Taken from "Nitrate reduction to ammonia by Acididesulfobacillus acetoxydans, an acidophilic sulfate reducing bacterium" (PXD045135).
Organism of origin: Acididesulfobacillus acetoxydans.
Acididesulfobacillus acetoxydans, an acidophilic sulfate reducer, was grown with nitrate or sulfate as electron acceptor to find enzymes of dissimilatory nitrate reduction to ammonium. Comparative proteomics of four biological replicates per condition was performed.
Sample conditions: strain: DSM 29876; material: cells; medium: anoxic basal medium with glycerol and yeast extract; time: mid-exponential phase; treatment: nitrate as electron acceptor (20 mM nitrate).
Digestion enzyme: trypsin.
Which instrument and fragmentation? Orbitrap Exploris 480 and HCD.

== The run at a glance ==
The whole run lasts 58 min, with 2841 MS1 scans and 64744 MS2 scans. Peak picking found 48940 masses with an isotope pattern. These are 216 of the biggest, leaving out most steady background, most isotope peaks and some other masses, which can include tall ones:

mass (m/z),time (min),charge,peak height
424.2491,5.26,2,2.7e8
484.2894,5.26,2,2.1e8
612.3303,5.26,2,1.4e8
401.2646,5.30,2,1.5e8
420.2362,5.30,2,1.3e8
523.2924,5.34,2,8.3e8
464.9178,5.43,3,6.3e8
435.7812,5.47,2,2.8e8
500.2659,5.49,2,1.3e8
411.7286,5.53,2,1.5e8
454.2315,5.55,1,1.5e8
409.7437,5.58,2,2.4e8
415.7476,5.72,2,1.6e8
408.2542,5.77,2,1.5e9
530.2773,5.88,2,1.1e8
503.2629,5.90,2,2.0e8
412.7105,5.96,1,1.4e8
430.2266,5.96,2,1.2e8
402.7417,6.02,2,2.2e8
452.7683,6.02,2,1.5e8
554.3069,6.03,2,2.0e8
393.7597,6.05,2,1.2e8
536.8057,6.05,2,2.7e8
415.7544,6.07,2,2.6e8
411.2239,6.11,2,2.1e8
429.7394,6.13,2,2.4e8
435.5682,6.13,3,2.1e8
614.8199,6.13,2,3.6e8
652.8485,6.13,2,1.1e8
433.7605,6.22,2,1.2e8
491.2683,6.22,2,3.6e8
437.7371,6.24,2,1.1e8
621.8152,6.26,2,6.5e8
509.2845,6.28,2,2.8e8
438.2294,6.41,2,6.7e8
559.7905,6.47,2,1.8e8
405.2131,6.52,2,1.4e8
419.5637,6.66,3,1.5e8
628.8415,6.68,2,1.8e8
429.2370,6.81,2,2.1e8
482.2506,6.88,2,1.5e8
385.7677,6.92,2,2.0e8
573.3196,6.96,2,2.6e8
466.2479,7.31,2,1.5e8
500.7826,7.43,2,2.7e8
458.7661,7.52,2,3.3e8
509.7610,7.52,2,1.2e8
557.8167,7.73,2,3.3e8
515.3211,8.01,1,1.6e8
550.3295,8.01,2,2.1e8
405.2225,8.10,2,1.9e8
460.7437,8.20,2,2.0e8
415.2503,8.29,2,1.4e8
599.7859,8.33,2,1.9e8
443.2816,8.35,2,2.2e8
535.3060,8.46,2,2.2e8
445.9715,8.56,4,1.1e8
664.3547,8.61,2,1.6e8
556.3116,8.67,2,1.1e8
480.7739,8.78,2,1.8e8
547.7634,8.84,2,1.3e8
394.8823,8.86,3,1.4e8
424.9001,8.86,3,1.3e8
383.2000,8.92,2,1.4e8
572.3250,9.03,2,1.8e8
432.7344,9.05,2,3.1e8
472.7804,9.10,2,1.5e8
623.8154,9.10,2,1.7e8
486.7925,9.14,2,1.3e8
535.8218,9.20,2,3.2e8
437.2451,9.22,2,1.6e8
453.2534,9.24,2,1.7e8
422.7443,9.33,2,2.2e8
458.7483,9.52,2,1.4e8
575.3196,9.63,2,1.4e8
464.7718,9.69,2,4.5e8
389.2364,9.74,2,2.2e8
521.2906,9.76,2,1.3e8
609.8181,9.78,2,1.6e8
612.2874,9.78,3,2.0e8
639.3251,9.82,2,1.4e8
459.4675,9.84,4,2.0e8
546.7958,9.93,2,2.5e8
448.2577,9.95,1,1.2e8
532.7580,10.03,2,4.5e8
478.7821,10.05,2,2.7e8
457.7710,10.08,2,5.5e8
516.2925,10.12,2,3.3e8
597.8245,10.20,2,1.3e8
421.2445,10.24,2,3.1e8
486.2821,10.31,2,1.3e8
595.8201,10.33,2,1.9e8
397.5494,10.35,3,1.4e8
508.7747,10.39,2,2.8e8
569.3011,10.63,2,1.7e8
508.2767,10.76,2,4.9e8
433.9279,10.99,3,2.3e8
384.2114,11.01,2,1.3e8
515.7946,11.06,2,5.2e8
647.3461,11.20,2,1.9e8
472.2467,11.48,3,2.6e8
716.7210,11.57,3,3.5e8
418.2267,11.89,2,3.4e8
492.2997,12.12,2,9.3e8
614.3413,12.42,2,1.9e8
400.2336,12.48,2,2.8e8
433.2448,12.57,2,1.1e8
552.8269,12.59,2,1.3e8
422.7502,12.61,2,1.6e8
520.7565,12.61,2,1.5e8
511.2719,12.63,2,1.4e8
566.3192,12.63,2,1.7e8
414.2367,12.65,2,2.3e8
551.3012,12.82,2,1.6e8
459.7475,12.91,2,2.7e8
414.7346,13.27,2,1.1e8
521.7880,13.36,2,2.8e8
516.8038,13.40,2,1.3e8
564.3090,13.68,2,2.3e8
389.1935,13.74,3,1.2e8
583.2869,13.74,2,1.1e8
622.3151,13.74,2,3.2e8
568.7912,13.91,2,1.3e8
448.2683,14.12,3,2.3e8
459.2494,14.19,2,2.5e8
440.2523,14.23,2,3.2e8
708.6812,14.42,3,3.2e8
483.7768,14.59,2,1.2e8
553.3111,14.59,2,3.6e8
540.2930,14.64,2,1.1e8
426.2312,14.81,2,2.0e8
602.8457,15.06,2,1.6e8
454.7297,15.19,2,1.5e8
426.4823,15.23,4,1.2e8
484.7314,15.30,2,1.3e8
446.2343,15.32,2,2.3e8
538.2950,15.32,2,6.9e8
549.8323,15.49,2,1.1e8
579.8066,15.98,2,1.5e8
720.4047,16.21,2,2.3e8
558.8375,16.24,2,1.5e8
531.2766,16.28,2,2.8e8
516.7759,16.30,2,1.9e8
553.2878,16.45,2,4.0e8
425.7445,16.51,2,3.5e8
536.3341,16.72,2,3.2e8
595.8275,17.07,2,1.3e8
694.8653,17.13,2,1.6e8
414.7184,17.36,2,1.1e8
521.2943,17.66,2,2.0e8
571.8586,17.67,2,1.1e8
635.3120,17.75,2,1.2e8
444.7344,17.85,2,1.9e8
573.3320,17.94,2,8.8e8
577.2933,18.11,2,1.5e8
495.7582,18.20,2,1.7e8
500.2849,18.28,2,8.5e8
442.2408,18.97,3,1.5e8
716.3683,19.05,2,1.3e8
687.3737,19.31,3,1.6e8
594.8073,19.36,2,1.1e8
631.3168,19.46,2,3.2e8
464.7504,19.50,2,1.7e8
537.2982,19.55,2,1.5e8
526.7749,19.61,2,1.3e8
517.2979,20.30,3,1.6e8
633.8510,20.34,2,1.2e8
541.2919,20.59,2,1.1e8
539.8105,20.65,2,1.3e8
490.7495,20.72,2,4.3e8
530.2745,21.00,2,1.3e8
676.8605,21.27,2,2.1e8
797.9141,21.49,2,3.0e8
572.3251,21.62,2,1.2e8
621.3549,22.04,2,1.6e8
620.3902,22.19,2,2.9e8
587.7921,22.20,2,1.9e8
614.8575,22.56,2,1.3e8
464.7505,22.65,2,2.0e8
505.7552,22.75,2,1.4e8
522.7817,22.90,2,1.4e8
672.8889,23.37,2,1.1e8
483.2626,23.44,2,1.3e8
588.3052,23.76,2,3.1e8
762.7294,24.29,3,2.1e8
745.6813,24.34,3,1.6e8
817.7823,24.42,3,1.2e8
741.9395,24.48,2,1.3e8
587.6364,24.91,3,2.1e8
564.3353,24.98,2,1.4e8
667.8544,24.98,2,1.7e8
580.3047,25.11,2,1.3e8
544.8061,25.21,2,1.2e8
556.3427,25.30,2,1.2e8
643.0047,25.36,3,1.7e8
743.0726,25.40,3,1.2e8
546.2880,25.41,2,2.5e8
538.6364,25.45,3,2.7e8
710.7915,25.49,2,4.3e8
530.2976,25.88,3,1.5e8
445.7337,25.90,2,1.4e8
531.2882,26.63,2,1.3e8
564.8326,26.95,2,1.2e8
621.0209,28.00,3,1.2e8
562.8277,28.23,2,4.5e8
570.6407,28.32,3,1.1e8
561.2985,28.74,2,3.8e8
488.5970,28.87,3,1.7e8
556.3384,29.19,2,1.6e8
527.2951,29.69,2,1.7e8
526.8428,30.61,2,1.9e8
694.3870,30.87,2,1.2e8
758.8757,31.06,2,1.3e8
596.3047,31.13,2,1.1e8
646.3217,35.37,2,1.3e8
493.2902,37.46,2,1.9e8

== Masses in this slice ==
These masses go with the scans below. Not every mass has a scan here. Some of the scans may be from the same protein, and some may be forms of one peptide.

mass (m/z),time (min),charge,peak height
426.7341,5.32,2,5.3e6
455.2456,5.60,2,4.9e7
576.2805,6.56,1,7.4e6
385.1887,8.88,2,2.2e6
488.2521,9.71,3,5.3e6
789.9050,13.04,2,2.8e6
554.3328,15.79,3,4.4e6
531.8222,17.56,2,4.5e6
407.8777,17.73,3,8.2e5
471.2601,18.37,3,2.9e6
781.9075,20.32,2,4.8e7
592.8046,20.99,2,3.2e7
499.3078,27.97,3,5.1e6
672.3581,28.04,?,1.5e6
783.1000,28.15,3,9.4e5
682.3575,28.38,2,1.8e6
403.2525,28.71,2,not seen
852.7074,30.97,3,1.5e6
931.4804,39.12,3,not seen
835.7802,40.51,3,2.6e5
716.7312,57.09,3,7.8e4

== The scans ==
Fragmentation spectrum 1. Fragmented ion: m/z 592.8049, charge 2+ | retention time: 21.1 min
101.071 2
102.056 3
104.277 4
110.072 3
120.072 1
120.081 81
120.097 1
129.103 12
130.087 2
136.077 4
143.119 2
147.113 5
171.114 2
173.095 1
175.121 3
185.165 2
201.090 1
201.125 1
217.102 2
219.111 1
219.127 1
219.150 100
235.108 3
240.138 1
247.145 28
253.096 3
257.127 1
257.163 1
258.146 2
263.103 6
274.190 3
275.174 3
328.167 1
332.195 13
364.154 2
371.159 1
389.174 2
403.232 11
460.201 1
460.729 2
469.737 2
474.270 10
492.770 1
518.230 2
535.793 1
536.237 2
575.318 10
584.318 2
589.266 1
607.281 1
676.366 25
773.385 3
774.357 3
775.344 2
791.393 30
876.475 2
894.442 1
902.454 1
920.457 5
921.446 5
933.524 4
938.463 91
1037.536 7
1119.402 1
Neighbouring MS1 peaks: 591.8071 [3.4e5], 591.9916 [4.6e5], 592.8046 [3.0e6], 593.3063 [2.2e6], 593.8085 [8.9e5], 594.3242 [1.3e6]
Potential peptides:
#1 FVFDTTAAGQK (confidence 0.99)
Protein: YtkA-like (DEACI_0716, A0A8S0XV77)
Interpreted peaks:
101.071 2 immonium Q
102.056 3 unknown
104.277 4 unknown
110.072 3 unknown
120.072 1 unknown
120.081 81 immonium F
120.097 1 unknown
129.103 12 y1-H2O
130.087 2 y1-NH3
136.077 4 unknown
143.119 2 unknown
147.113 5 y1
171.114 2 unknown
173.095 1 int TA
175.121 3 unknown
185.165 2 unknown
201.090 1 unknown
201.125 1 unknown
217.102 2 unknown
219.111 1 unknown
219.127 1 unknown
219.150 100 a2
235.108 3 int FD-CO
240.138 1 unknown
247.145 28 b2
253.096 3 unknown
257.127 1 int AGQ
257.163 1 y2-H2O
258.146 2 y2-NH3
263.103 6 int FD
274.190 3 unknown
275.174 3 y2
328.167 1 unknown
332.195 13 y3
364.154 2 int FDT
371.159 1 unknown
389.174 2 unknown
403.232 11 y4
460.201 1 unknown
460.729 2 y9-H2O^2
469.737 2 y9^2
474.270 10 y5
492.770 1 unknown
518.230 2 unknown
535.793 1 unknown
536.237 2 unknown
575.318 10 y6
584.318 2 unknown
589.266 1 unknown
607.281 1 unknown
676.366 25 y7
773.385 3 y8-H2O
774.357 3 unknown
775.344 2 unknown
791.393 30 y8
876.475 2 unknown
894.442 1 unknown
902.454 1 unknown
920.457 5 y9-H2O
921.446 5 unknown
933.524 4 unknown
938.463 91 y9
1037.536 7 y10
1119.402 1 unknown

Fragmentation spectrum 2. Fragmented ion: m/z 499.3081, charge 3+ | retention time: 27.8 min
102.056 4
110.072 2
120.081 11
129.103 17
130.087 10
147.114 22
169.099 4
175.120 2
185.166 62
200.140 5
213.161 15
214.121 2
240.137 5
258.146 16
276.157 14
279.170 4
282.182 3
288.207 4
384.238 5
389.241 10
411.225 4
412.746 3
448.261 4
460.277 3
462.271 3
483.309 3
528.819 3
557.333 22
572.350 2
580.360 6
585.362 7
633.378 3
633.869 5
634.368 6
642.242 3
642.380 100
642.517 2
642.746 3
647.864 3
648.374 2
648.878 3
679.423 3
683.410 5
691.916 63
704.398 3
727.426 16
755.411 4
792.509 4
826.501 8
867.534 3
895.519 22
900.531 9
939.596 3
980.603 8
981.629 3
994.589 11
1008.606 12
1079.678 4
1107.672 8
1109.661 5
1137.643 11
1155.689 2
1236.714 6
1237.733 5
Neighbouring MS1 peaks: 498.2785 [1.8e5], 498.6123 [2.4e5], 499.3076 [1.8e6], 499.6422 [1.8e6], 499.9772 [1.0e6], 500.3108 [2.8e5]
Potential peptides:
#1 IVNIRPVFPALEK (confidence 0.99)
Protein: Nuclease SbcCD subunit D (sbcD, A0A8S0WEC3)
Interpreted peaks:
102.056 4 immonium E
110.072 2 unknown
120.081 11 immonium F
129.103 17 y1-H2O
130.087 10 y1-NH3
147.114 22 y1
169.099 4 int PA
175.120 2 unknown
185.166 62 a2
200.140 5 unknown
213.161 15 b2
214.121 2 int VN
240.137 5 unknown
258.146 16 y2-H2O
276.157 14 y2
279.170 4 y5^2
282.182 3 int PAL
288.207 4 unknown
384.238 5 int NIR
389.241 10 y3
411.225 4 int PALE
412.746 3 unknown
448.261 4 unknown
460.277 3 y4
462.271 3 unknown
483.309 3 int VNIR
528.819 3 y9^2
557.333 22 y5
572.350 2 unknown
580.360 6 unknown
585.362 7 y10^2
633.378 3 y11-H2O^2
633.869 5 y11-NH3^2
634.368 6 y11-NH3^2 isotope
642.242 3 unknown
642.380 100 y11^2
642.517 2 unknown
642.746 3 unknown
647.864 3 unknown
648.374 2 unknown
648.878 3 unknown
679.423 3 unknown
683.410 5 y12-NH3^2
691.916 63 y12^2
704.398 3 y6
727.426 16 unknown
755.411 4 unknown
792.509 4 b7
826.501 8 unknown
867.534 3 unknown
895.519 22 unknown
900.531 9 y8
939.596 3 unknown
980.603 8 unknown
981.629 3 unknown
994.589 11 unknown
1008.606 12 unknown
1079.678 4 a10
1107.672 8 b10
1109.661 5 unknown
1137.643 11 unknown
1155.689 2 unknown
1236.714 6 unknown
1237.733 5 unknown

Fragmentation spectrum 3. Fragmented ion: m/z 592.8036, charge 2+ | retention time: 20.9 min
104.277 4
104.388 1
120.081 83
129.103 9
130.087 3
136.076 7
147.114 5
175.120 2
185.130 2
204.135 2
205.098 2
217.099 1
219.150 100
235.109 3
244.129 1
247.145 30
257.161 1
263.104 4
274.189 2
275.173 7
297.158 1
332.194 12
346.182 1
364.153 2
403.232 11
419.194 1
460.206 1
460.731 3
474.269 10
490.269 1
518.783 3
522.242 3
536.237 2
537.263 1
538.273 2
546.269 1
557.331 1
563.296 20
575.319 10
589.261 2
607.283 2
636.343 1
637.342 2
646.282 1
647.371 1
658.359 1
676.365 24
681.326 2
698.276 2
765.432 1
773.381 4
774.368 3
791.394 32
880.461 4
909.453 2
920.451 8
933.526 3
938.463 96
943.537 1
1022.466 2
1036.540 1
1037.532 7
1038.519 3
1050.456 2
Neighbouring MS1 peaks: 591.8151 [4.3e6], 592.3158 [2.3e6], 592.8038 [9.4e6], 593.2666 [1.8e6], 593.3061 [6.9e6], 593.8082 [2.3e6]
Same precursor as scan 1 and at about the same time. The peaks in common include scan 1's y3, y4, y5, y6, y7, y8, y9 and y10.
Potential peptides:
#1 FVFDTTAAGQK (confidence 0.99)
Protein: YtkA-like (DEACI_0716, A0A8S0XV77)
Interpreted peaks:
104.277 4 unknown
104.388 1 unknown
120.081 83 immonium F
129.103 9 y1-H2O
130.087 3 y1-NH3
136.076 7 unknown
147.114 5 y1
175.120 2 unknown
185.130 2 unknown
204.135 2 unknown
205.098 2 unknown
217.099 1 unknown
219.150 100 a2
235.109 3 int FD-CO
244.129 1 int TAA
247.145 30 b2
257.161 1 y2-H2O
263.104 4 int FD
274.189 2 unknown
275.173 7 y2
297.158 1 unknown
332.194 12 y3
346.182 1 unknown
364.153 2 int FDT
403.232 11 y4
419.194 1 unknown
460.206 1 unknown
460.731 3 y9-H2O^2
474.269 10 y5
490.269 1 unknown
518.783 3 unknown
522.242 3 unknown
536.237 2 unknown
537.263 1 unknown
538.273 2 unknown
546.269 1 unknown
557.331 1 unknown
563.296 20 unknown
575.319 10 y6
589.261 2 unknown
607.283 2 unknown
636.343 1 unknown
637.342 2 unknown
646.282 1 unknown
647.371 1 unknown
658.359 1 y7-H2O
676.365 24 y7
681.326 2 unknown
698.276 2 unknown
765.432 1 unknown
773.381 4 y8-H2O
774.368 3 y8-NH3
791.394 32 y8
880.461 4 unknown
909.453 2 unknown
920.451 8 y9-H2O
933.526 3 unknown
938.463 96 y9
943.537 1 unknown
1022.466 2 unknown
1036.540 1 unknown
1037.532 7 y10
1038.519 3 unknown
1050.456 2 unknown

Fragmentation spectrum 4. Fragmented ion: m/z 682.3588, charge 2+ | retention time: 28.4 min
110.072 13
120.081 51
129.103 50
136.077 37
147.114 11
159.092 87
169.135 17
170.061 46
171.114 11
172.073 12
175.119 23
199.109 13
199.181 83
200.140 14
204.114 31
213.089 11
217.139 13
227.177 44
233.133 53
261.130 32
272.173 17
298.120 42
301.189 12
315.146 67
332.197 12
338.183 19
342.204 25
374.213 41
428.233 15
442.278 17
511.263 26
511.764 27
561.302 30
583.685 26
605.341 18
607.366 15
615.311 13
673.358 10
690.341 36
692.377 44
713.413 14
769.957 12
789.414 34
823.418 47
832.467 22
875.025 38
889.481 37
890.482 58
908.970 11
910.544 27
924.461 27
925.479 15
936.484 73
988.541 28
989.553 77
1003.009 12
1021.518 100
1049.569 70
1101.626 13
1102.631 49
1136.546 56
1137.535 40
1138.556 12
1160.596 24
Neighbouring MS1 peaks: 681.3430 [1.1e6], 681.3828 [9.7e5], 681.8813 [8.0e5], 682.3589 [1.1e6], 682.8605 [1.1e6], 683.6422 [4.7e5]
Potential peptides:
#1 WQIFVETQGQK (confidence 0.99)
Protein: YtkA-like (DEACI_0716, A0A8S0XV77)
Interpreted peaks:
110.072 13 unknown
120.081 51 immonium F
129.103 50 y1-H2O
136.077 37 unknown
147.114 11 y1
159.092 87 immonium W
169.135 17 unknown
170.061 46 unknown
171.114 11 unknown
172.073 12 unknown
175.119 23 unknown
199.109 13 unknown
199.181 83 unknown
200.140 14 unknown
204.114 31 unknown
213.089 11 unknown
217.139 13 unknown
227.177 44 unknown
233.133 53 unknown
261.130 32 unknown
272.173 17 unknown
298.120 42 b2-NH3
301.189 12 unknown
315.146 67 b2
332.197 12 y3
338.183 19 unknown
342.204 25 unknown
374.213 41 unknown
428.233 15 b3
442.278 17 unknown
511.263 26 unknown
511.764 27 unknown
561.302 30 y5
583.685 26 unknown
605.341 18 unknown
607.366 15 unknown
615.311 13 unknown
673.358 10 precursor-H2O^2
690.341 36 y6
692.377 44 unknown
713.413 14 unknown
769.957 12 unknown
789.414 34 y7
823.418 47 unknown
832.467 22 unknown
875.025 38 unknown
889.481 37 unknown
890.482 58 unknown
908.970 11 unknown
910.544 27 unknown
924.461 27 unknown
925.479 15 unknown
936.484 73 y8
988.541 28 unknown
989.553 77 unknown
1003.009 12 unknown
1021.518 100 unknown
1049.569 70 y9
1101.626 13 unknown
1102.631 49 unknown
1136.546 56 unknown
1137.535 40 unknown
1138.556 12 unknown
1160.596 24 y10-NH3

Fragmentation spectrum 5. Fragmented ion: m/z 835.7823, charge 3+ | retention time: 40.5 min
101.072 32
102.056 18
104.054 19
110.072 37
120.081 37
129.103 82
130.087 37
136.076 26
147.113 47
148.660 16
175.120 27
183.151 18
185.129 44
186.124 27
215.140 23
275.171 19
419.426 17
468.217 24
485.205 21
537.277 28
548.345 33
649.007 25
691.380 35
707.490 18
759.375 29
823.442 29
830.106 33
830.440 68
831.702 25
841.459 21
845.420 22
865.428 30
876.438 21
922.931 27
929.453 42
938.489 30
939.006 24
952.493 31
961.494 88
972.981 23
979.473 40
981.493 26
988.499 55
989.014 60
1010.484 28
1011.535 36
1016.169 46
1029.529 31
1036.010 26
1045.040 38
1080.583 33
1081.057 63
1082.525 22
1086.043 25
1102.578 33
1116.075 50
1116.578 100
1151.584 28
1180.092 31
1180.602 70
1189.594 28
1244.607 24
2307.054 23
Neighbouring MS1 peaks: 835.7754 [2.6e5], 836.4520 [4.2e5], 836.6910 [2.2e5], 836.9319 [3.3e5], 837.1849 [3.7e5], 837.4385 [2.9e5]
Potential peptides: none found

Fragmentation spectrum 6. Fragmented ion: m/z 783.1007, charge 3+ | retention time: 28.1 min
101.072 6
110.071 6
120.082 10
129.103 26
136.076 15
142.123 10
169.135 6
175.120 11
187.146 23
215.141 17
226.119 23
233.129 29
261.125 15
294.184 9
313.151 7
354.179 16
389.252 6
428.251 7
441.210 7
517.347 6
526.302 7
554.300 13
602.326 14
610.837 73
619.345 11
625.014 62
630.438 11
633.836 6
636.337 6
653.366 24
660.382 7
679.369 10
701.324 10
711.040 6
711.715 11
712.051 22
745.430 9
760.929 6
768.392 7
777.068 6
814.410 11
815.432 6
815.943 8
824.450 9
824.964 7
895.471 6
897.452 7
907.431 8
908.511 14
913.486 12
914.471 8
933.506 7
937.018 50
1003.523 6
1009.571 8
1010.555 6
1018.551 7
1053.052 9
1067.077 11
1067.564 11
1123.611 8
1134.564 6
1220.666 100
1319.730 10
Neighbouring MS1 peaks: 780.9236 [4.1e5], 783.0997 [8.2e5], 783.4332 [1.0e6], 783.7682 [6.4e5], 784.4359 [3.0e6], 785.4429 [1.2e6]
Potential peptides:
#1 ITPYPQQSLVPNTYDLKITR (confidence 0.99)
Protein: YtkA-like (DEACI_0716, A0A8S0XV77)
Interpreted peaks:
101.072 6 immonium Q
110.071 6 unknown
120.082 10 unknown
129.103 26 unknown
136.076 15 immonium Y
142.123 10 unknown
169.135 6 unknown
175.120 11 y1
187.146 23 a2
215.141 17 b2
226.119 23 int PQ
233.129 29 int PY-CO
261.125 15 int PY
294.184 9 b3-H2O
313.151 7 int PNT
354.179 16 int PQQ
389.252 6 y3
428.251 7 int QSLV
441.210 7 int PQQS
517.347 6 y4
526.302 7 unknown
554.300 13 b5-H2O
602.326 14 y10-NH3^2
610.837 73 y10^2
619.345 11 unknown
625.014 62 unknown
630.438 11 y5
633.836 6 unknown
636.337 6 unknown
653.366 24 int PQQSLV
660.382 7 y11^2
679.369 10 y17^3
701.324 10 int PYPQQS
711.040 6 unknown
711.715 11 y18^3
712.051 22 y18^3 isotope
745.430 9 unknown
760.929 6 unknown
768.392 7 unknown
777.068 6 unknown
814.410 11 unknown
815.432 6 unknown
815.943 8 y14-NH3^2
824.450 9 y14^2
824.964 7 unknown
895.471 6 unknown
897.452 7 b8-H2O
907.431 8 unknown
908.511 14 y7
913.486 12 unknown
914.471 8 unknown
933.506 7 unknown
937.018 50 y16^2
1003.523 6 unknown
1009.571 8 y8
1010.555 6 unknown
1018.551 7 y17^2
1053.052 9 unknown
1067.077 11 y18^2
1067.564 11 unknown
1123.611 8 y9
1134.564 6 unknown
1220.666 100 y10
1319.730 10 y11

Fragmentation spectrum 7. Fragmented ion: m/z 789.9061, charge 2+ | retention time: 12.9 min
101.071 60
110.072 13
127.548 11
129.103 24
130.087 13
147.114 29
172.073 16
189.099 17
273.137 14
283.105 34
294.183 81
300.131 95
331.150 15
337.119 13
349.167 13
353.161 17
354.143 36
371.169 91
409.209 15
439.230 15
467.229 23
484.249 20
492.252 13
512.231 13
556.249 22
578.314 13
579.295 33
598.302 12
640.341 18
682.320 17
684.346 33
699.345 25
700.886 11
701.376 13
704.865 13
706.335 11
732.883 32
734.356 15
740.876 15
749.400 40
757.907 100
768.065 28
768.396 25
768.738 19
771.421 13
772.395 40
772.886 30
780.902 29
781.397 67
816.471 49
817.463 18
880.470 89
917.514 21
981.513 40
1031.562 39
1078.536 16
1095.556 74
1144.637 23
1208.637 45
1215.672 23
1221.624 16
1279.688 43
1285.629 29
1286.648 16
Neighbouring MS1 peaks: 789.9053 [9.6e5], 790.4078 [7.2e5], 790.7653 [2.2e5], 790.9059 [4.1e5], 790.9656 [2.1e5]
Potential peptides:
#1 NGQALNTPVKM[+15.9949]DFK (confidence 0.99)
Protein: YtkA-like (DEACI_0716, A0A8S0XV77)
Interpreted peaks:
101.071 60 immonium Q
110.072 13 unknown
127.548 11 unknown
129.103 24 y1-H2O
130.087 13 y1-NH3
147.114 29 y1
172.073 16 b2
189.099 17 unknown
273.137 14 unknown
283.105 34 b3-NH3
294.183 81 y2
300.131 95 b3
331.150 15 unknown
337.119 13 unknown
349.167 13 unknown
353.161 17 b4-H2O
354.143 36 b4-NH3
371.169 91 b4
409.209 15 y3
439.230 15 unknown
467.229 23 b5-NH3
484.249 20 b5
492.252 13 unknown
512.231 13 unknown
556.249 22 y4
578.314 13 unknown
579.295 33 unknown
598.302 12 b6
640.341 18 y11^2
682.320 17 b7-NH3
684.346 33 y5
699.345 25 b7
700.886 11 y13-CH4SO^2
701.376 13 unknown
704.865 13 unknown
706.335 11 unknown
732.883 32 y13^2
734.356 15 int PVKM[+15.9949]DF
740.876 15 unknown
749.400 40 unknown
757.907 100 precursor-CH4SO^2
768.065 28 unknown
768.396 25 unknown
768.738 19 unknown
771.421 13 unknown
772.395 40 unknown
772.886 30 unknown
780.902 29 precursor-H2O^2
781.397 67 precursor-NH3^2
816.471 49 y7-CH4SO
817.463 18 unknown
880.470 89 y7
917.514 21 y8-CH4SO
981.513 40 y8
1031.562 39 y9-CH4SO
1078.536 16 y9-NH3
1095.556 74 y9
1144.637 23 y10-CH4SO
1208.637 45 y10
1215.672 23 y11-CH4SO
1221.624 16 b12-CH4SO
1279.688 43 y11
1285.629 29 b12
1286.648 16 unknown

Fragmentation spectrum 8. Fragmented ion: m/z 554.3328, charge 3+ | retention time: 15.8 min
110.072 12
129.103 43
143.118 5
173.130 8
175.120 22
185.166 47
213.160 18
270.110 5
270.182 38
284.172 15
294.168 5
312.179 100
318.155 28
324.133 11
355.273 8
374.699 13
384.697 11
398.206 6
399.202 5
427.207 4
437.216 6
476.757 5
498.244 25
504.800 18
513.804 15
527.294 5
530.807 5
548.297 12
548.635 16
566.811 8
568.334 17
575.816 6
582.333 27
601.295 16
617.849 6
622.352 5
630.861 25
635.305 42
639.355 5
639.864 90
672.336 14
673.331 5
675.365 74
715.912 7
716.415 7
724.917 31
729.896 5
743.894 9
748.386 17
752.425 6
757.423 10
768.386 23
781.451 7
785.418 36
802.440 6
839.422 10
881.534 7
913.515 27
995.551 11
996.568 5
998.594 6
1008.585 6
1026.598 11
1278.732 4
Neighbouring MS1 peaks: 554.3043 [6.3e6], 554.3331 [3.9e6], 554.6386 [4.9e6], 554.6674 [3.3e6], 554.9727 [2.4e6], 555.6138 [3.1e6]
Potential peptides:
#1 VIGLPGDKIQIKDHK (confidence 0.99)
Protein: Signal peptidase I (DEACI_2613, A0A8S0WGJ5)
Interpreted peaks:
110.072 12 immonium H
129.103 43 y1-H2O
143.118 5 unknown
173.130 8 unknown
175.120 22 unknown
185.166 47 a2
213.160 18 b2
270.110 5 int PGD
270.182 38 b3
284.172 15 y2
294.168 5 unknown
312.179 100 y5-NH3^2
318.155 28 unknown
324.133 11 unknown
355.273 8 unknown
374.699 13 unknown
384.697 11 unknown
398.206 6 int PGDK
399.202 5 y3
427.207 4 unknown
437.216 6 unknown
476.757 5 unknown
498.244 25 unknown
504.800 18 unknown
513.804 15 unknown
527.294 5 y4
530.807 5 unknown
548.297 12 unknown
548.635 16 unknown
566.811 8 unknown
568.334 17 unknown
575.816 6 unknown
582.333 27 y10-H2O^2
601.295 16 unknown
617.849 6 unknown
622.352 5 unknown
630.861 25 y11-H2O^2
635.305 42 unknown
639.355 5 unknown
639.864 90 y11^2
672.336 14 unknown
673.331 5 unknown
675.365 74 unknown
715.912 7 y13-H2O^2
716.415 7 y13-NH3^2
724.917 31 y13^2
729.896 5 unknown
743.894 9 unknown
748.386 17 unknown
752.425 6 unknown
757.423 10 unknown
768.386 23 unknown
781.451 7 y14^2
785.418 36 unknown
802.440 6 unknown
839.422 10 unknown
881.534 7 y7
913.515 27 unknown
995.551 11 unknown
996.568 5 unknown
998.594 6 unknown
1008.585 6 unknown
1026.598 11 unknown
1278.732 4 y11
Likely also present: SLREDALKLHADHR (3+), giving 175.120 y1, 427.207 y3, 498.244 y4, 601.295 b5, 635.305 y5, 672.336 b6, 748.386 y6, 785.418 b7, 913.515 b8, 1026.598 b9

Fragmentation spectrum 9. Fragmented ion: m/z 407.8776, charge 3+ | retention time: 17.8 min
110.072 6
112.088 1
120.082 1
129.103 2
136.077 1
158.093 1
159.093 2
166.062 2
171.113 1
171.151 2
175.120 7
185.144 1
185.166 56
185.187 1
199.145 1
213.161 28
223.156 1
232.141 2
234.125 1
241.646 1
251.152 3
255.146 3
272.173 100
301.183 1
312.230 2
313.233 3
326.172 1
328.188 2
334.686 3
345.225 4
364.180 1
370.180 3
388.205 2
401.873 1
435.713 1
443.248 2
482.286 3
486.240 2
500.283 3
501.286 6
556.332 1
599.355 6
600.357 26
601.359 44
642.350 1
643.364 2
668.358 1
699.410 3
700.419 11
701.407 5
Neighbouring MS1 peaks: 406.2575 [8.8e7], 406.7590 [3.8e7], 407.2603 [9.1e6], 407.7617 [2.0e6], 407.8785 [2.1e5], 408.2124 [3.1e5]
Potential peptides:
#1 LHTSDWHLGR (confidence 0.90)
Protein: Nuclease SbcCD subunit D (sbcD, A0A8S0WEC3)
Interpreted peaks:
110.072 6 immonium H
112.088 1 immonium R-NH3
120.082 1 unknown
129.103 2 unknown
136.077 1 unknown
158.093 1 y1-NH3
159.093 2 immonium W
166.062 2 unknown
171.113 1 unknown
171.151 2 unknown
175.120 7 y1
185.144 1 unknown
185.166 56 unknown
185.187 1 unknown
199.145 1 unknown
213.161 28 unknown
223.156 1 a2
232.141 2 y2
234.125 1 unknown
241.646 1 y4^2
251.152 3 b2
255.146 3 unknown
272.173 100 unknown
301.183 1 unknown
312.230 2 unknown
313.233 3 unknown
326.172 1 y5-NH3^2
328.188 2 unknown
334.686 3 y5^2
345.225 4 y3
364.180 1 unknown
370.180 3 y9^3
388.205 2 unknown
401.873 1 precursor-H2O^3
435.713 1 y7^2
443.248 2 unknown
482.286 3 y4
486.240 2 y8^2
500.283 3 unknown
501.286 6 unknown
556.332 1 unknown
599.355 6 unknown
600.357 26 unknown
601.359 44 unknown
642.350 1 unknown
643.364 2 unknown
668.358 1 y5
699.410 3 unknown
700.419 11 unknown
701.407 5 unknown

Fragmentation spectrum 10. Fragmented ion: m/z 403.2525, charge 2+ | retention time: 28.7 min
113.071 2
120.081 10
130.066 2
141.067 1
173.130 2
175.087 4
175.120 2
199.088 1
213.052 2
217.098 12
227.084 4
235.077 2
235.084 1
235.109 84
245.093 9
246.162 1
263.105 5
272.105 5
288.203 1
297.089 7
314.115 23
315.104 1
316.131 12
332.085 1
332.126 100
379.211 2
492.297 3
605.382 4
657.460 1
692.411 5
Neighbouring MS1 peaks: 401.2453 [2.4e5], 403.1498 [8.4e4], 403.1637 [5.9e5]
Potential peptides:
#1 ISLLFGR (confidence 0.90)
Protein: Nuclease SbcCD subunit D (sbcD, A0A8S0WEC3)
Interpreted peaks:
113.071 2 unknown
120.081 10 immonium F
130.066 2 unknown
141.067 1 unknown
173.130 2 a2
175.087 4 unknown
175.120 2 y1
199.088 1 unknown
213.052 2 unknown
217.098 12 unknown
227.084 4 unknown
235.077 2 unknown
235.084 1 unknown
235.109 84 unknown
245.093 9 unknown
246.162 1 unknown
263.105 5 unknown
272.105 5 unknown
288.203 1 unknown
297.089 7 unknown
314.115 23 unknown
315.104 1 unknown
316.131 12 unknown
332.085 1 unknown
332.126 100 unknown
379.211 2 y3
492.297 3 y4
605.382 4 y5
657.460 1 unknown
692.411 5 y6

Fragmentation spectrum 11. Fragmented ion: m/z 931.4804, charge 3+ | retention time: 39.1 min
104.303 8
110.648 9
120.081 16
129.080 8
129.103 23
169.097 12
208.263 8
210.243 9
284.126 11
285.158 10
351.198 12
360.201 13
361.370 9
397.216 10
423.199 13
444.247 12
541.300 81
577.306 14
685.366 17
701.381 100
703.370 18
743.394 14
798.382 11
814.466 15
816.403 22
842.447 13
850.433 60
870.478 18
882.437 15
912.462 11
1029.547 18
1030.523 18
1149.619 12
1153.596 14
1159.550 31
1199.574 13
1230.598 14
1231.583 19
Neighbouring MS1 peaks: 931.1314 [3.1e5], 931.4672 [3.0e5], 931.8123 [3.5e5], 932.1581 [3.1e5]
Potential peptides:
#1 NGITVEMAITPYPQQSLVPNTYDLK (confidence 0.90)
Protein: YtkA-like (DEACI_0716, A0A8S0XV77)
Interpreted peaks:
104.303 8 unknown
110.648 9 unknown
120.081 16 unknown
129.080 8 unknown
129.103 23 y1-H2O
169.097 12 unknown
208.263 8 unknown
210.243 9 unknown
284.126 11 unknown
285.158 10 b3
351.198 12 unknown
360.201 13 unknown
361.370 9 unknown
397.216 10 unknown
423.199 13 unknown
444.247 12 unknown
541.300 81 unknown
577.306 14 unknown
685.366 17 unknown
701.381 100 unknown
703.370 18 y12^2
743.394 14 y13-NH3^2
798.382 11 b8-H2O
814.466 15 unknown
816.403 22 b8
842.447 13 unknown
850.433 60 y7
870.478 18 unknown
882.437 15 unknown
912.462 11 b9-NH3
1029.547 18 unknown
1030.523 18 b10
1149.619 12 y10
1153.596 14 unknown
1159.550 31 unknown
1199.574 13 unknown
1230.598 14 unknown
1231.583 19 unknown
Likely also present: AKIEGWGSTVIGQSFADDDIPMIQGR (3+), giving 360.201 y3, 685.366 b6, 701.381 y6, 814.466 y7, 1159.550 y10

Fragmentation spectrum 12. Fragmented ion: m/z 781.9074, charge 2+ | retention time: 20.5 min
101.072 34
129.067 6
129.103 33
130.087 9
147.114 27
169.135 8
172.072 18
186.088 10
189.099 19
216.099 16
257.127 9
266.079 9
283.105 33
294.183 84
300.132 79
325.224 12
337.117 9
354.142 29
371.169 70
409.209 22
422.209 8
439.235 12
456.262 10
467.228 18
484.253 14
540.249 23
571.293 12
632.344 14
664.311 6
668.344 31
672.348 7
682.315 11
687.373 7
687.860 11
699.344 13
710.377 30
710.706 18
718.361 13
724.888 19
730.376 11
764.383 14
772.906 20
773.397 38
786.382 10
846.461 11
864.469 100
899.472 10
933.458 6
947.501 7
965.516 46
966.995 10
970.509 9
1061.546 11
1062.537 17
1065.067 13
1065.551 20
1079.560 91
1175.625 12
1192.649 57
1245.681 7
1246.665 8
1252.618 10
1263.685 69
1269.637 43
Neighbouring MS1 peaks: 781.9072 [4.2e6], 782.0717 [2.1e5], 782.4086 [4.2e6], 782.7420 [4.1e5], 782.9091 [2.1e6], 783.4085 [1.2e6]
Compared with scan 7, this peptide measures about 16.00 Da lighter. Recurring here: that scan's b2, b3, b4, b5, b7, y1, y2 and y3. Shifted by that mass: that scan's b12 to 1269.637, y4 to 540.249, y5 to 668.344, y7 to 864.469, y8 to 965.516.
Potential peptides:
#1 NGQALNTPVKMDFK (confidence 0.99)
Protein: YtkA-like (DEACI_0716, A0A8S0XV77)
Interpreted peaks:
101.072 34 immonium Q
129.067 6 unknown
129.103 33 y1-H2O
130.087 9 y1-NH3
147.114 27 y1
169.135 8 unknown
172.072 18 b2
186.088 10 int GQ
189.099 19 unknown
216.099 16 int NT
257.127 9 int GQA
266.079 9 unknown
283.105 33 b3-NH3
294.183 84 y2
300.132 79 b3
325.224 12 int PVK
337.117 9 unknown
354.142 29 b4-NH3
371.169 70 b4
409.209 22 y3
422.209 8 unknown
439.235 12 unknown
456.262 10 a5
467.228 18 b5-NH3
484.253 14 b5
540.249 23 y4
571.293 12 int PVKMD
632.344 14 y11^2
664.311 6 unknown
668.344 31 y5
672.348 7 unknown
682.315 11 b7-NH3
687.373 7 y12-H2O^2
687.860 11 y12-NH3^2
699.344 13 b7
710.377 30 unknown
710.706 18 unknown
718.361 13 int PVKMDF
724.888 19 y13^2
730.376 11 unknown
764.383 14 unknown
772.906 20 precursor-H2O^2
773.397 38 precursor-NH3^2
786.382 10 unknown
846.461 11 y7-H2O
864.469 100 y7
899.472 10 unknown
933.458 6 unknown
947.501 7 y8-H2O
965.516 46 y8
966.995 10 unknown
970.509 9 unknown
1061.546 11 y9-H2O
1062.537 17 y9-NH3
1065.067 13 unknown
1065.551 20 unknown
1079.560 91 y9
1175.625 12 y10-NH3
1192.649 57 y10
1245.681 7 y11-H2O
1246.665 8 y11-NH3
1252.618 10 unknown
1263.685 69 y11
1269.637 43 b12

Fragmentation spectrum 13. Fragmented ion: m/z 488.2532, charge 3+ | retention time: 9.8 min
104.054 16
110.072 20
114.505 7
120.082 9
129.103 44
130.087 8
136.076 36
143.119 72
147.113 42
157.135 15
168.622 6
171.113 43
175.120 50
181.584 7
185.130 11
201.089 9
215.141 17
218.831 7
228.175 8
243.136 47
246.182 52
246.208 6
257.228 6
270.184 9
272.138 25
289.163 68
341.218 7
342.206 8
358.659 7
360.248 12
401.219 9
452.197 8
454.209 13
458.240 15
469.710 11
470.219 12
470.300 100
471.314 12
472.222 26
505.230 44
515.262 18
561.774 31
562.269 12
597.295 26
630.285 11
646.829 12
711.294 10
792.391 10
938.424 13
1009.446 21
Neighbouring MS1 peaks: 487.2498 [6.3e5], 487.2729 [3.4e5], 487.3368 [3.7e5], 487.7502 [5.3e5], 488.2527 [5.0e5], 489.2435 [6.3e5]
Potential peptides:
#1 AVVAIAGNHDNPER (confidence 0.99)
Protein: Nuclease SbcCD subunit D (sbcD, A0A8S0WEC3)
Interpreted peaks:
104.054 16 unknown
110.072 20 immonium H
114.505 7 unknown
120.082 9 unknown
129.103 44 unknown
130.087 8 unknown
136.076 36 unknown
143.119 72 a2
147.113 42 unknown
157.135 15 unknown
168.622 6 unknown
171.113 43 b2
175.120 50 y1
181.584 7 unknown
185.130 11 unknown
201.089 9 unknown
215.141 17 unknown
218.831 7 unknown
228.175 8 unknown
243.136 47 unknown
246.182 52 unknown
246.208 6 unknown
257.228 6 unknown
270.184 9 b3
272.138 25 unknown
289.163 68 unknown
341.218 7 b4
342.206 8 unknown
358.659 7 unknown
360.248 12 unknown
401.219 9 y3
452.197 8 unknown
454.209 13 unknown
458.240 15 unknown
469.710 11 y8^2
470.219 12 unknown
470.300 100 unknown
471.314 12 unknown
472.222 26 unknown
505.230 44 y9^2
515.262 18 y4
561.774 31 y10^2
562.269 12 unknown
597.295 26 y11^2
630.285 11 y5
646.829 12 y12^2
711.294 10 unknown
792.391 10 unknown
938.424 13 y8
1009.446 21 y9

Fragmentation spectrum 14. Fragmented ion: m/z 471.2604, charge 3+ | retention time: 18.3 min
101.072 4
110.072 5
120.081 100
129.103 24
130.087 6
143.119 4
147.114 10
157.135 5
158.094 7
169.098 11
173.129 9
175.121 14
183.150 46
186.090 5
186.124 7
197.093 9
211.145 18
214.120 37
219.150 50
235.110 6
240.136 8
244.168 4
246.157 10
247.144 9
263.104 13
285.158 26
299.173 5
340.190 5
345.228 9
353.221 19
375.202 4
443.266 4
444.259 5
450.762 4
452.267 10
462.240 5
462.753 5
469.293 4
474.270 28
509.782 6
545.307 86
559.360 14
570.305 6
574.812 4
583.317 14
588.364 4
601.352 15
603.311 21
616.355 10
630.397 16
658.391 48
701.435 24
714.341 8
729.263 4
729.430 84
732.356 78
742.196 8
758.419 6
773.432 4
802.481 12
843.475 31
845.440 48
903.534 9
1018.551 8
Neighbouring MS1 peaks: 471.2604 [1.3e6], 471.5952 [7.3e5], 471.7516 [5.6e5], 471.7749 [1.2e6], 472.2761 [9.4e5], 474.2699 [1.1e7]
Against scan 1, this peptide measures about 227.16 Da heavier. The peaks in common include scan 1's b2 and y1. Shifted by that mass: scan 1's y3 to 559.360 (y5 here), y4 to 630.397 (y6 here), y5 to 701.435 (y7 here), y6 to 802.481 (y8 here), y7 to 903.534 (y9 here).
Potential peptides:
#1 FVFDTTAAGQKVK (confidence 0.99)
Protein: YtkA-like (DEACI_0716, A0A8S0XV77)
Interpreted peaks:
101.072 4 immonium Q
110.072 5 unknown
120.081 100 immonium F
129.103 24 y1-H2O
130.087 6 y1-NH3
143.119 4 unknown
147.114 10 y1
157.135 5 unknown
158.094 7 unknown
169.098 11 unknown
173.129 9 unknown
175.121 14 unknown
183.150 46 unknown
186.090 5 unknown
186.124 7 unknown
197.093 9 unknown
211.145 18 unknown
214.120 37 unknown
219.150 50 a2
235.110 6 unknown
240.136 8 unknown
244.168 4 unknown
246.157 10 unknown
247.144 9 b2
263.104 13 unknown
285.158 26 unknown
299.173 5 unknown
340.190 5 y10^3
345.228 9 unknown
353.221 19 unknown
375.202 4 unknown
443.266 4 y9-H2O^2
444.259 5 unknown
450.762 4 unknown
452.267 10 y9^2
462.240 5 unknown
462.753 5 unknown
469.293 4 unknown
474.270 28 unknown
509.782 6 y10^2
545.307 86 unknown
559.360 14 y5
570.305 6 unknown
574.812 4 unknown
583.317 14 y11^2
588.364 4 unknown
601.352 15 unknown
603.311 21 unknown
616.355 10 unknown
630.397 16 y6
658.391 48 unknown
701.435 24 y7
714.341 8 unknown
729.263 4 unknown
729.430 84 unknown
732.356 78 unknown
742.196 8 unknown
758.419 6 unknown
773.432 4 unknown
802.481 12 y8
843.475 31 unknown
845.440 48 unknown
903.534 9 y9
1018.551 8 y10

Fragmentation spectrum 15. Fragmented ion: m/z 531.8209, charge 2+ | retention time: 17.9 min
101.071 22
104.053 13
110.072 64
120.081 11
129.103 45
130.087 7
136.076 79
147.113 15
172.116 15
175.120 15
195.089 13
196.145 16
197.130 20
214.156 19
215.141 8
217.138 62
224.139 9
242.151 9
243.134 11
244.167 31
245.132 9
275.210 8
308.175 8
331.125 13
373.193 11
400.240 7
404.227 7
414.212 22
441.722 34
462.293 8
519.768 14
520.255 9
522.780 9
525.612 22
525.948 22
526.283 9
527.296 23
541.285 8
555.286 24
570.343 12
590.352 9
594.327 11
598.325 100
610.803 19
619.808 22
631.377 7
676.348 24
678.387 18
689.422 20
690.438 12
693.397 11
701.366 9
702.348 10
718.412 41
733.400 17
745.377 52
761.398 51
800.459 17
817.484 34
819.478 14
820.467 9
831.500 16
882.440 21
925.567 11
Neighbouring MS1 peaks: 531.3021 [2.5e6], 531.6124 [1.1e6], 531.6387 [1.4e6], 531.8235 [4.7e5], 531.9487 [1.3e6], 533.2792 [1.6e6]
Potential peptides:
#1 HGIVLLGEPK (confidence 0.90)
Protein: Nuclease SbcCD subunit D (sbcD, A0A8S0WEC3)
Interpreted peaks:
101.071 22 unknown
104.053 13 unknown
110.072 64 immonium H
120.081 11 unknown
129.103 45 y1-H2O
130.087 7 y1-NH3
136.076 79 unknown
147.113 15 y1
172.116 15 unknown
175.120 15 unknown
195.089 13 b2
196.145 16 unknown
197.130 20 unknown
214.156 19 unknown
215.141 8 unknown
217.138 62 unknown
224.139 9 unknown
242.151 9 unknown
243.134 11 unknown
244.167 31 y2
245.132 9 unknown
275.210 8 unknown
308.175 8 b3
331.125 13 unknown
373.193 11 unknown
400.240 7 unknown
404.227 7 unknown
414.212 22 unknown
441.722 34 unknown
462.293 8 unknown
519.768 14 unknown
520.255 9 unknown
522.780 9 unknown
525.612 22 unknown
525.948 22 unknown
526.283 9 y5-NH3
527.296 23 unknown
541.285 8 unknown
555.286 24 unknown
570.343 12 unknown
590.352 9 unknown
594.327 11 unknown
598.325 100 unknown
610.803 19 unknown
619.808 22 unknown
631.377 7 unknown
676.348 24 unknown
678.387 18 unknown
689.422 20 unknown
690.438 12 b7
693.397 11 unknown
701.366 9 unknown
702.348 10 unknown
718.412 41 unknown
733.400 17 unknown
745.377 52 unknown
761.398 51 unknown
800.459 17 unknown
817.484 34 unknown
819.478 14 b8
820.467 9 unknown
831.500 16 unknown
882.440 21 unknown
925.567 11 y9
Likely also present: RQELAYLSQDLKK (3+), giving 275.210 y2, 414.212 b3, 527.296 b4, 631.377 y5, 718.412 y6, 761.398 b6, 831.500 y7

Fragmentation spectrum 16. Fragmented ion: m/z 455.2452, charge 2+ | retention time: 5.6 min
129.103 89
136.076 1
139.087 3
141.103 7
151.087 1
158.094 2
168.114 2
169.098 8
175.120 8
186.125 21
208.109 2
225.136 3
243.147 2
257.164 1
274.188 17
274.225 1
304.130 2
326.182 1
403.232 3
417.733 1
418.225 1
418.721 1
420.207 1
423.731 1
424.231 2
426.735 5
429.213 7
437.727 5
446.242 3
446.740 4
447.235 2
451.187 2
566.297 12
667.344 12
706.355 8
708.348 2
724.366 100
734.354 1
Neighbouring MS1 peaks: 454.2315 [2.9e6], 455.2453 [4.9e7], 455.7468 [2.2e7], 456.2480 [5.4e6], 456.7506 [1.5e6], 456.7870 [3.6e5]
Potential peptides:
#1 GKGTYEVR (confidence 0.99)
Protein: YtkA-like (DEACI_0716, A0A8S0XV77)
Interpreted peaks:
129.103 89 unknown
136.076 1 immonium Y
139.087 3 unknown
141.103 7 unknown
151.087 1 unknown
158.094 2 y1-NH3
168.114 2 b2-H2O
169.098 8 b2-NH3
175.120 8 y1
186.125 21 b2
208.109 2 unknown
225.136 3 b3-H2O
243.147 2 b3
257.164 1 y2-NH3
274.188 17 y2
274.225 1 unknown
304.130 2 unknown
326.182 1 b4-H2O
403.232 3 y3
417.733 1 y7-H2O^2
418.225 1 y7-NH3^2
418.721 1 unknown
420.207 1 unknown
423.731 1 unknown
424.231 2 unknown
426.735 5 y7^2
429.213 7 unknown
437.727 5 unknown
446.242 3 precursor-H2O^2
446.740 4 unknown
447.235 2 unknown
451.187 2 int GTYE
566.297 12 y4
667.344 12 y5
706.355 8 y6-H2O
708.348 2 unknown
724.366 100 y6
734.354 1 unknown

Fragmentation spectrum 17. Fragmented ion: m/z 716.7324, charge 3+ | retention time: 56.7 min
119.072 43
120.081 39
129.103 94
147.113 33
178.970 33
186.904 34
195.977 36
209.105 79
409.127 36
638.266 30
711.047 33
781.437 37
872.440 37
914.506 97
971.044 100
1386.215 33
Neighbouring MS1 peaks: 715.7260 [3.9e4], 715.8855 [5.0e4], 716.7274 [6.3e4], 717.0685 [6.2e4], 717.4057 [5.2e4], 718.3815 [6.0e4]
Potential peptides: no confident match

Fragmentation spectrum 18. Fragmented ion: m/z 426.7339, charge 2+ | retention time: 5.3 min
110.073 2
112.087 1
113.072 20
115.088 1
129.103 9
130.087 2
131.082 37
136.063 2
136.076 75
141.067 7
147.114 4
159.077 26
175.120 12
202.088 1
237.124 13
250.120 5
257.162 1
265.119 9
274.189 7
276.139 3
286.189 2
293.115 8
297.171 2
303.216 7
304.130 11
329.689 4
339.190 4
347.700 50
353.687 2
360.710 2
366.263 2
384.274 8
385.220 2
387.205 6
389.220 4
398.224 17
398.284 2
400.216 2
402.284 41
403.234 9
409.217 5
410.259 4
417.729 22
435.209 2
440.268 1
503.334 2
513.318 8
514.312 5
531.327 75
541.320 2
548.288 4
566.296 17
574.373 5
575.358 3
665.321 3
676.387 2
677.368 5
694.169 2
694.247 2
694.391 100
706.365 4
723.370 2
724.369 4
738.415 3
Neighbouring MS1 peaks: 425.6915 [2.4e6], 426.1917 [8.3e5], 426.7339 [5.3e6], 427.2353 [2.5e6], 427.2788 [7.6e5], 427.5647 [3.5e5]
Potential peptides:
#1 GTYEVRK (confidence 0.99)
Protein: YtkA-like (DEACI_0716, A0A8S0XV77)
Interpreted peaks:
110.073 2 unknown
112.087 1 immonium R-NH3
113.072 20 unknown
115.088 1 unknown
129.103 9 y1-H2O
130.087 2 y1-NH3
131.082 37 a2
136.063 2 unknown
136.076 75 immonium Y
141.067 7 b2-H2O
147.114 4 y1
159.077 26 b2
175.120 12 unknown
202.088 1 unknown
237.124 13 int TY-CO
250.120 5 unknown
257.162 1 y4-H2O^2
265.119 9 int TY
274.189 7 unknown
276.139 3 unknown
286.189 2 y2-NH3
293.115 8 int YE
297.171 2 unknown
303.216 7 y2
304.130 11 b3-H2O
329.689 4 unknown
339.190 4 y5-NH3^2
347.700 50 y5^2
353.687 2 unknown
360.710 2 unknown
366.263 2 unknown
384.274 8 y3-H2O
385.220 2 int EVR
387.205 6 unknown
389.220 4 y6-H2O^2
398.224 17 y6^2
398.284 2 unknown
400.216 2 unknown
402.284 41 y3
403.234 9 unknown
409.217 5 unknown
410.259 4 unknown
417.729 22 precursor-H2O^2
435.209 2 unknown
440.268 1 unknown
503.334 2 unknown
513.318 8 y4-H2O
514.312 5 unknown
531.327 75 y4
541.320 2 unknown
548.288 4 int YEVR
566.296 17 unknown
574.373 5 unknown
575.358 3 unknown
665.321 3 unknown
676.387 2 y5-H2O
677.368 5 y5-NH3
694.169 2 unknown
694.247 2 unknown
694.391 100 y5
706.365 4 unknown
723.370 2 unknown
724.369 4 unknown
738.415 3 unknown

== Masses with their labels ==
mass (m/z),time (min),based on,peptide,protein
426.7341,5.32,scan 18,GTYEVRK,YtkA-like (A0A8S0XV77)
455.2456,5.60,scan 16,GKGTYEVR,YtkA-like (A0A8S0XV77)
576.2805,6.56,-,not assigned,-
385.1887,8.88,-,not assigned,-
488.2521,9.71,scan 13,AVVAIAGNHDNPER,sbcD
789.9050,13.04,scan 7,NGQALNTPVKM[+15.9949]DFK,YtkA-like (A0A8S0XV77)
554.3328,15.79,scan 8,VIGLPGDKIQIKDHK,Signal peptidase I (A0A8S0WGJ5)
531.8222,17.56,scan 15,HGIVLLGEPK,sbcD
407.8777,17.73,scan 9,LHTSDWHLGR,sbcD
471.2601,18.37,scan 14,FVFDTTAAGQKVK,YtkA-like (A0A8S0XV77)
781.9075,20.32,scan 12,NGQALNTPVKMDFK,YtkA-like (A0A8S0XV77)
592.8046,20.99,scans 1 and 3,FVFDTTAAGQK,YtkA-like (A0A8S0XV77)
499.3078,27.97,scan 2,IVNIRPVFPALEK,sbcD
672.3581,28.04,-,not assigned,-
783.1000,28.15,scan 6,ITPYPQQSLVPNTYDLKITR,YtkA-like (A0A8S0XV77)
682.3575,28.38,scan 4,WQIFVETQGQK,YtkA-like (A0A8S0XV77)
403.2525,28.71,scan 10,ISLLFGR,sbcD
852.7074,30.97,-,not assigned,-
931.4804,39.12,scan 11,NGITVEMAITPYPQQSLVPNTYDLK,YtkA-like (A0A8S0XV77)
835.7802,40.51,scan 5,not assigned,-
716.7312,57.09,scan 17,not assigned,-

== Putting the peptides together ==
- Scans 1, 3, 4, 6, 7, 11, 12, 14, 16 and 18: 8 peptides of YtkA-like (DEACI_0716, A0A8S0XV77). These scans cover residues 51-92, 109-117 and 125-148 of its 152 residues.
- Scans 2, 9, 10, 13 and 15: 5 peptides of Nuclease SbcCD subunit D (sbcD, A0A8S0WEC3). These scans cover residues 7-16, 80-93, 104-113, 182-188 and 352-364 of its 420 residues.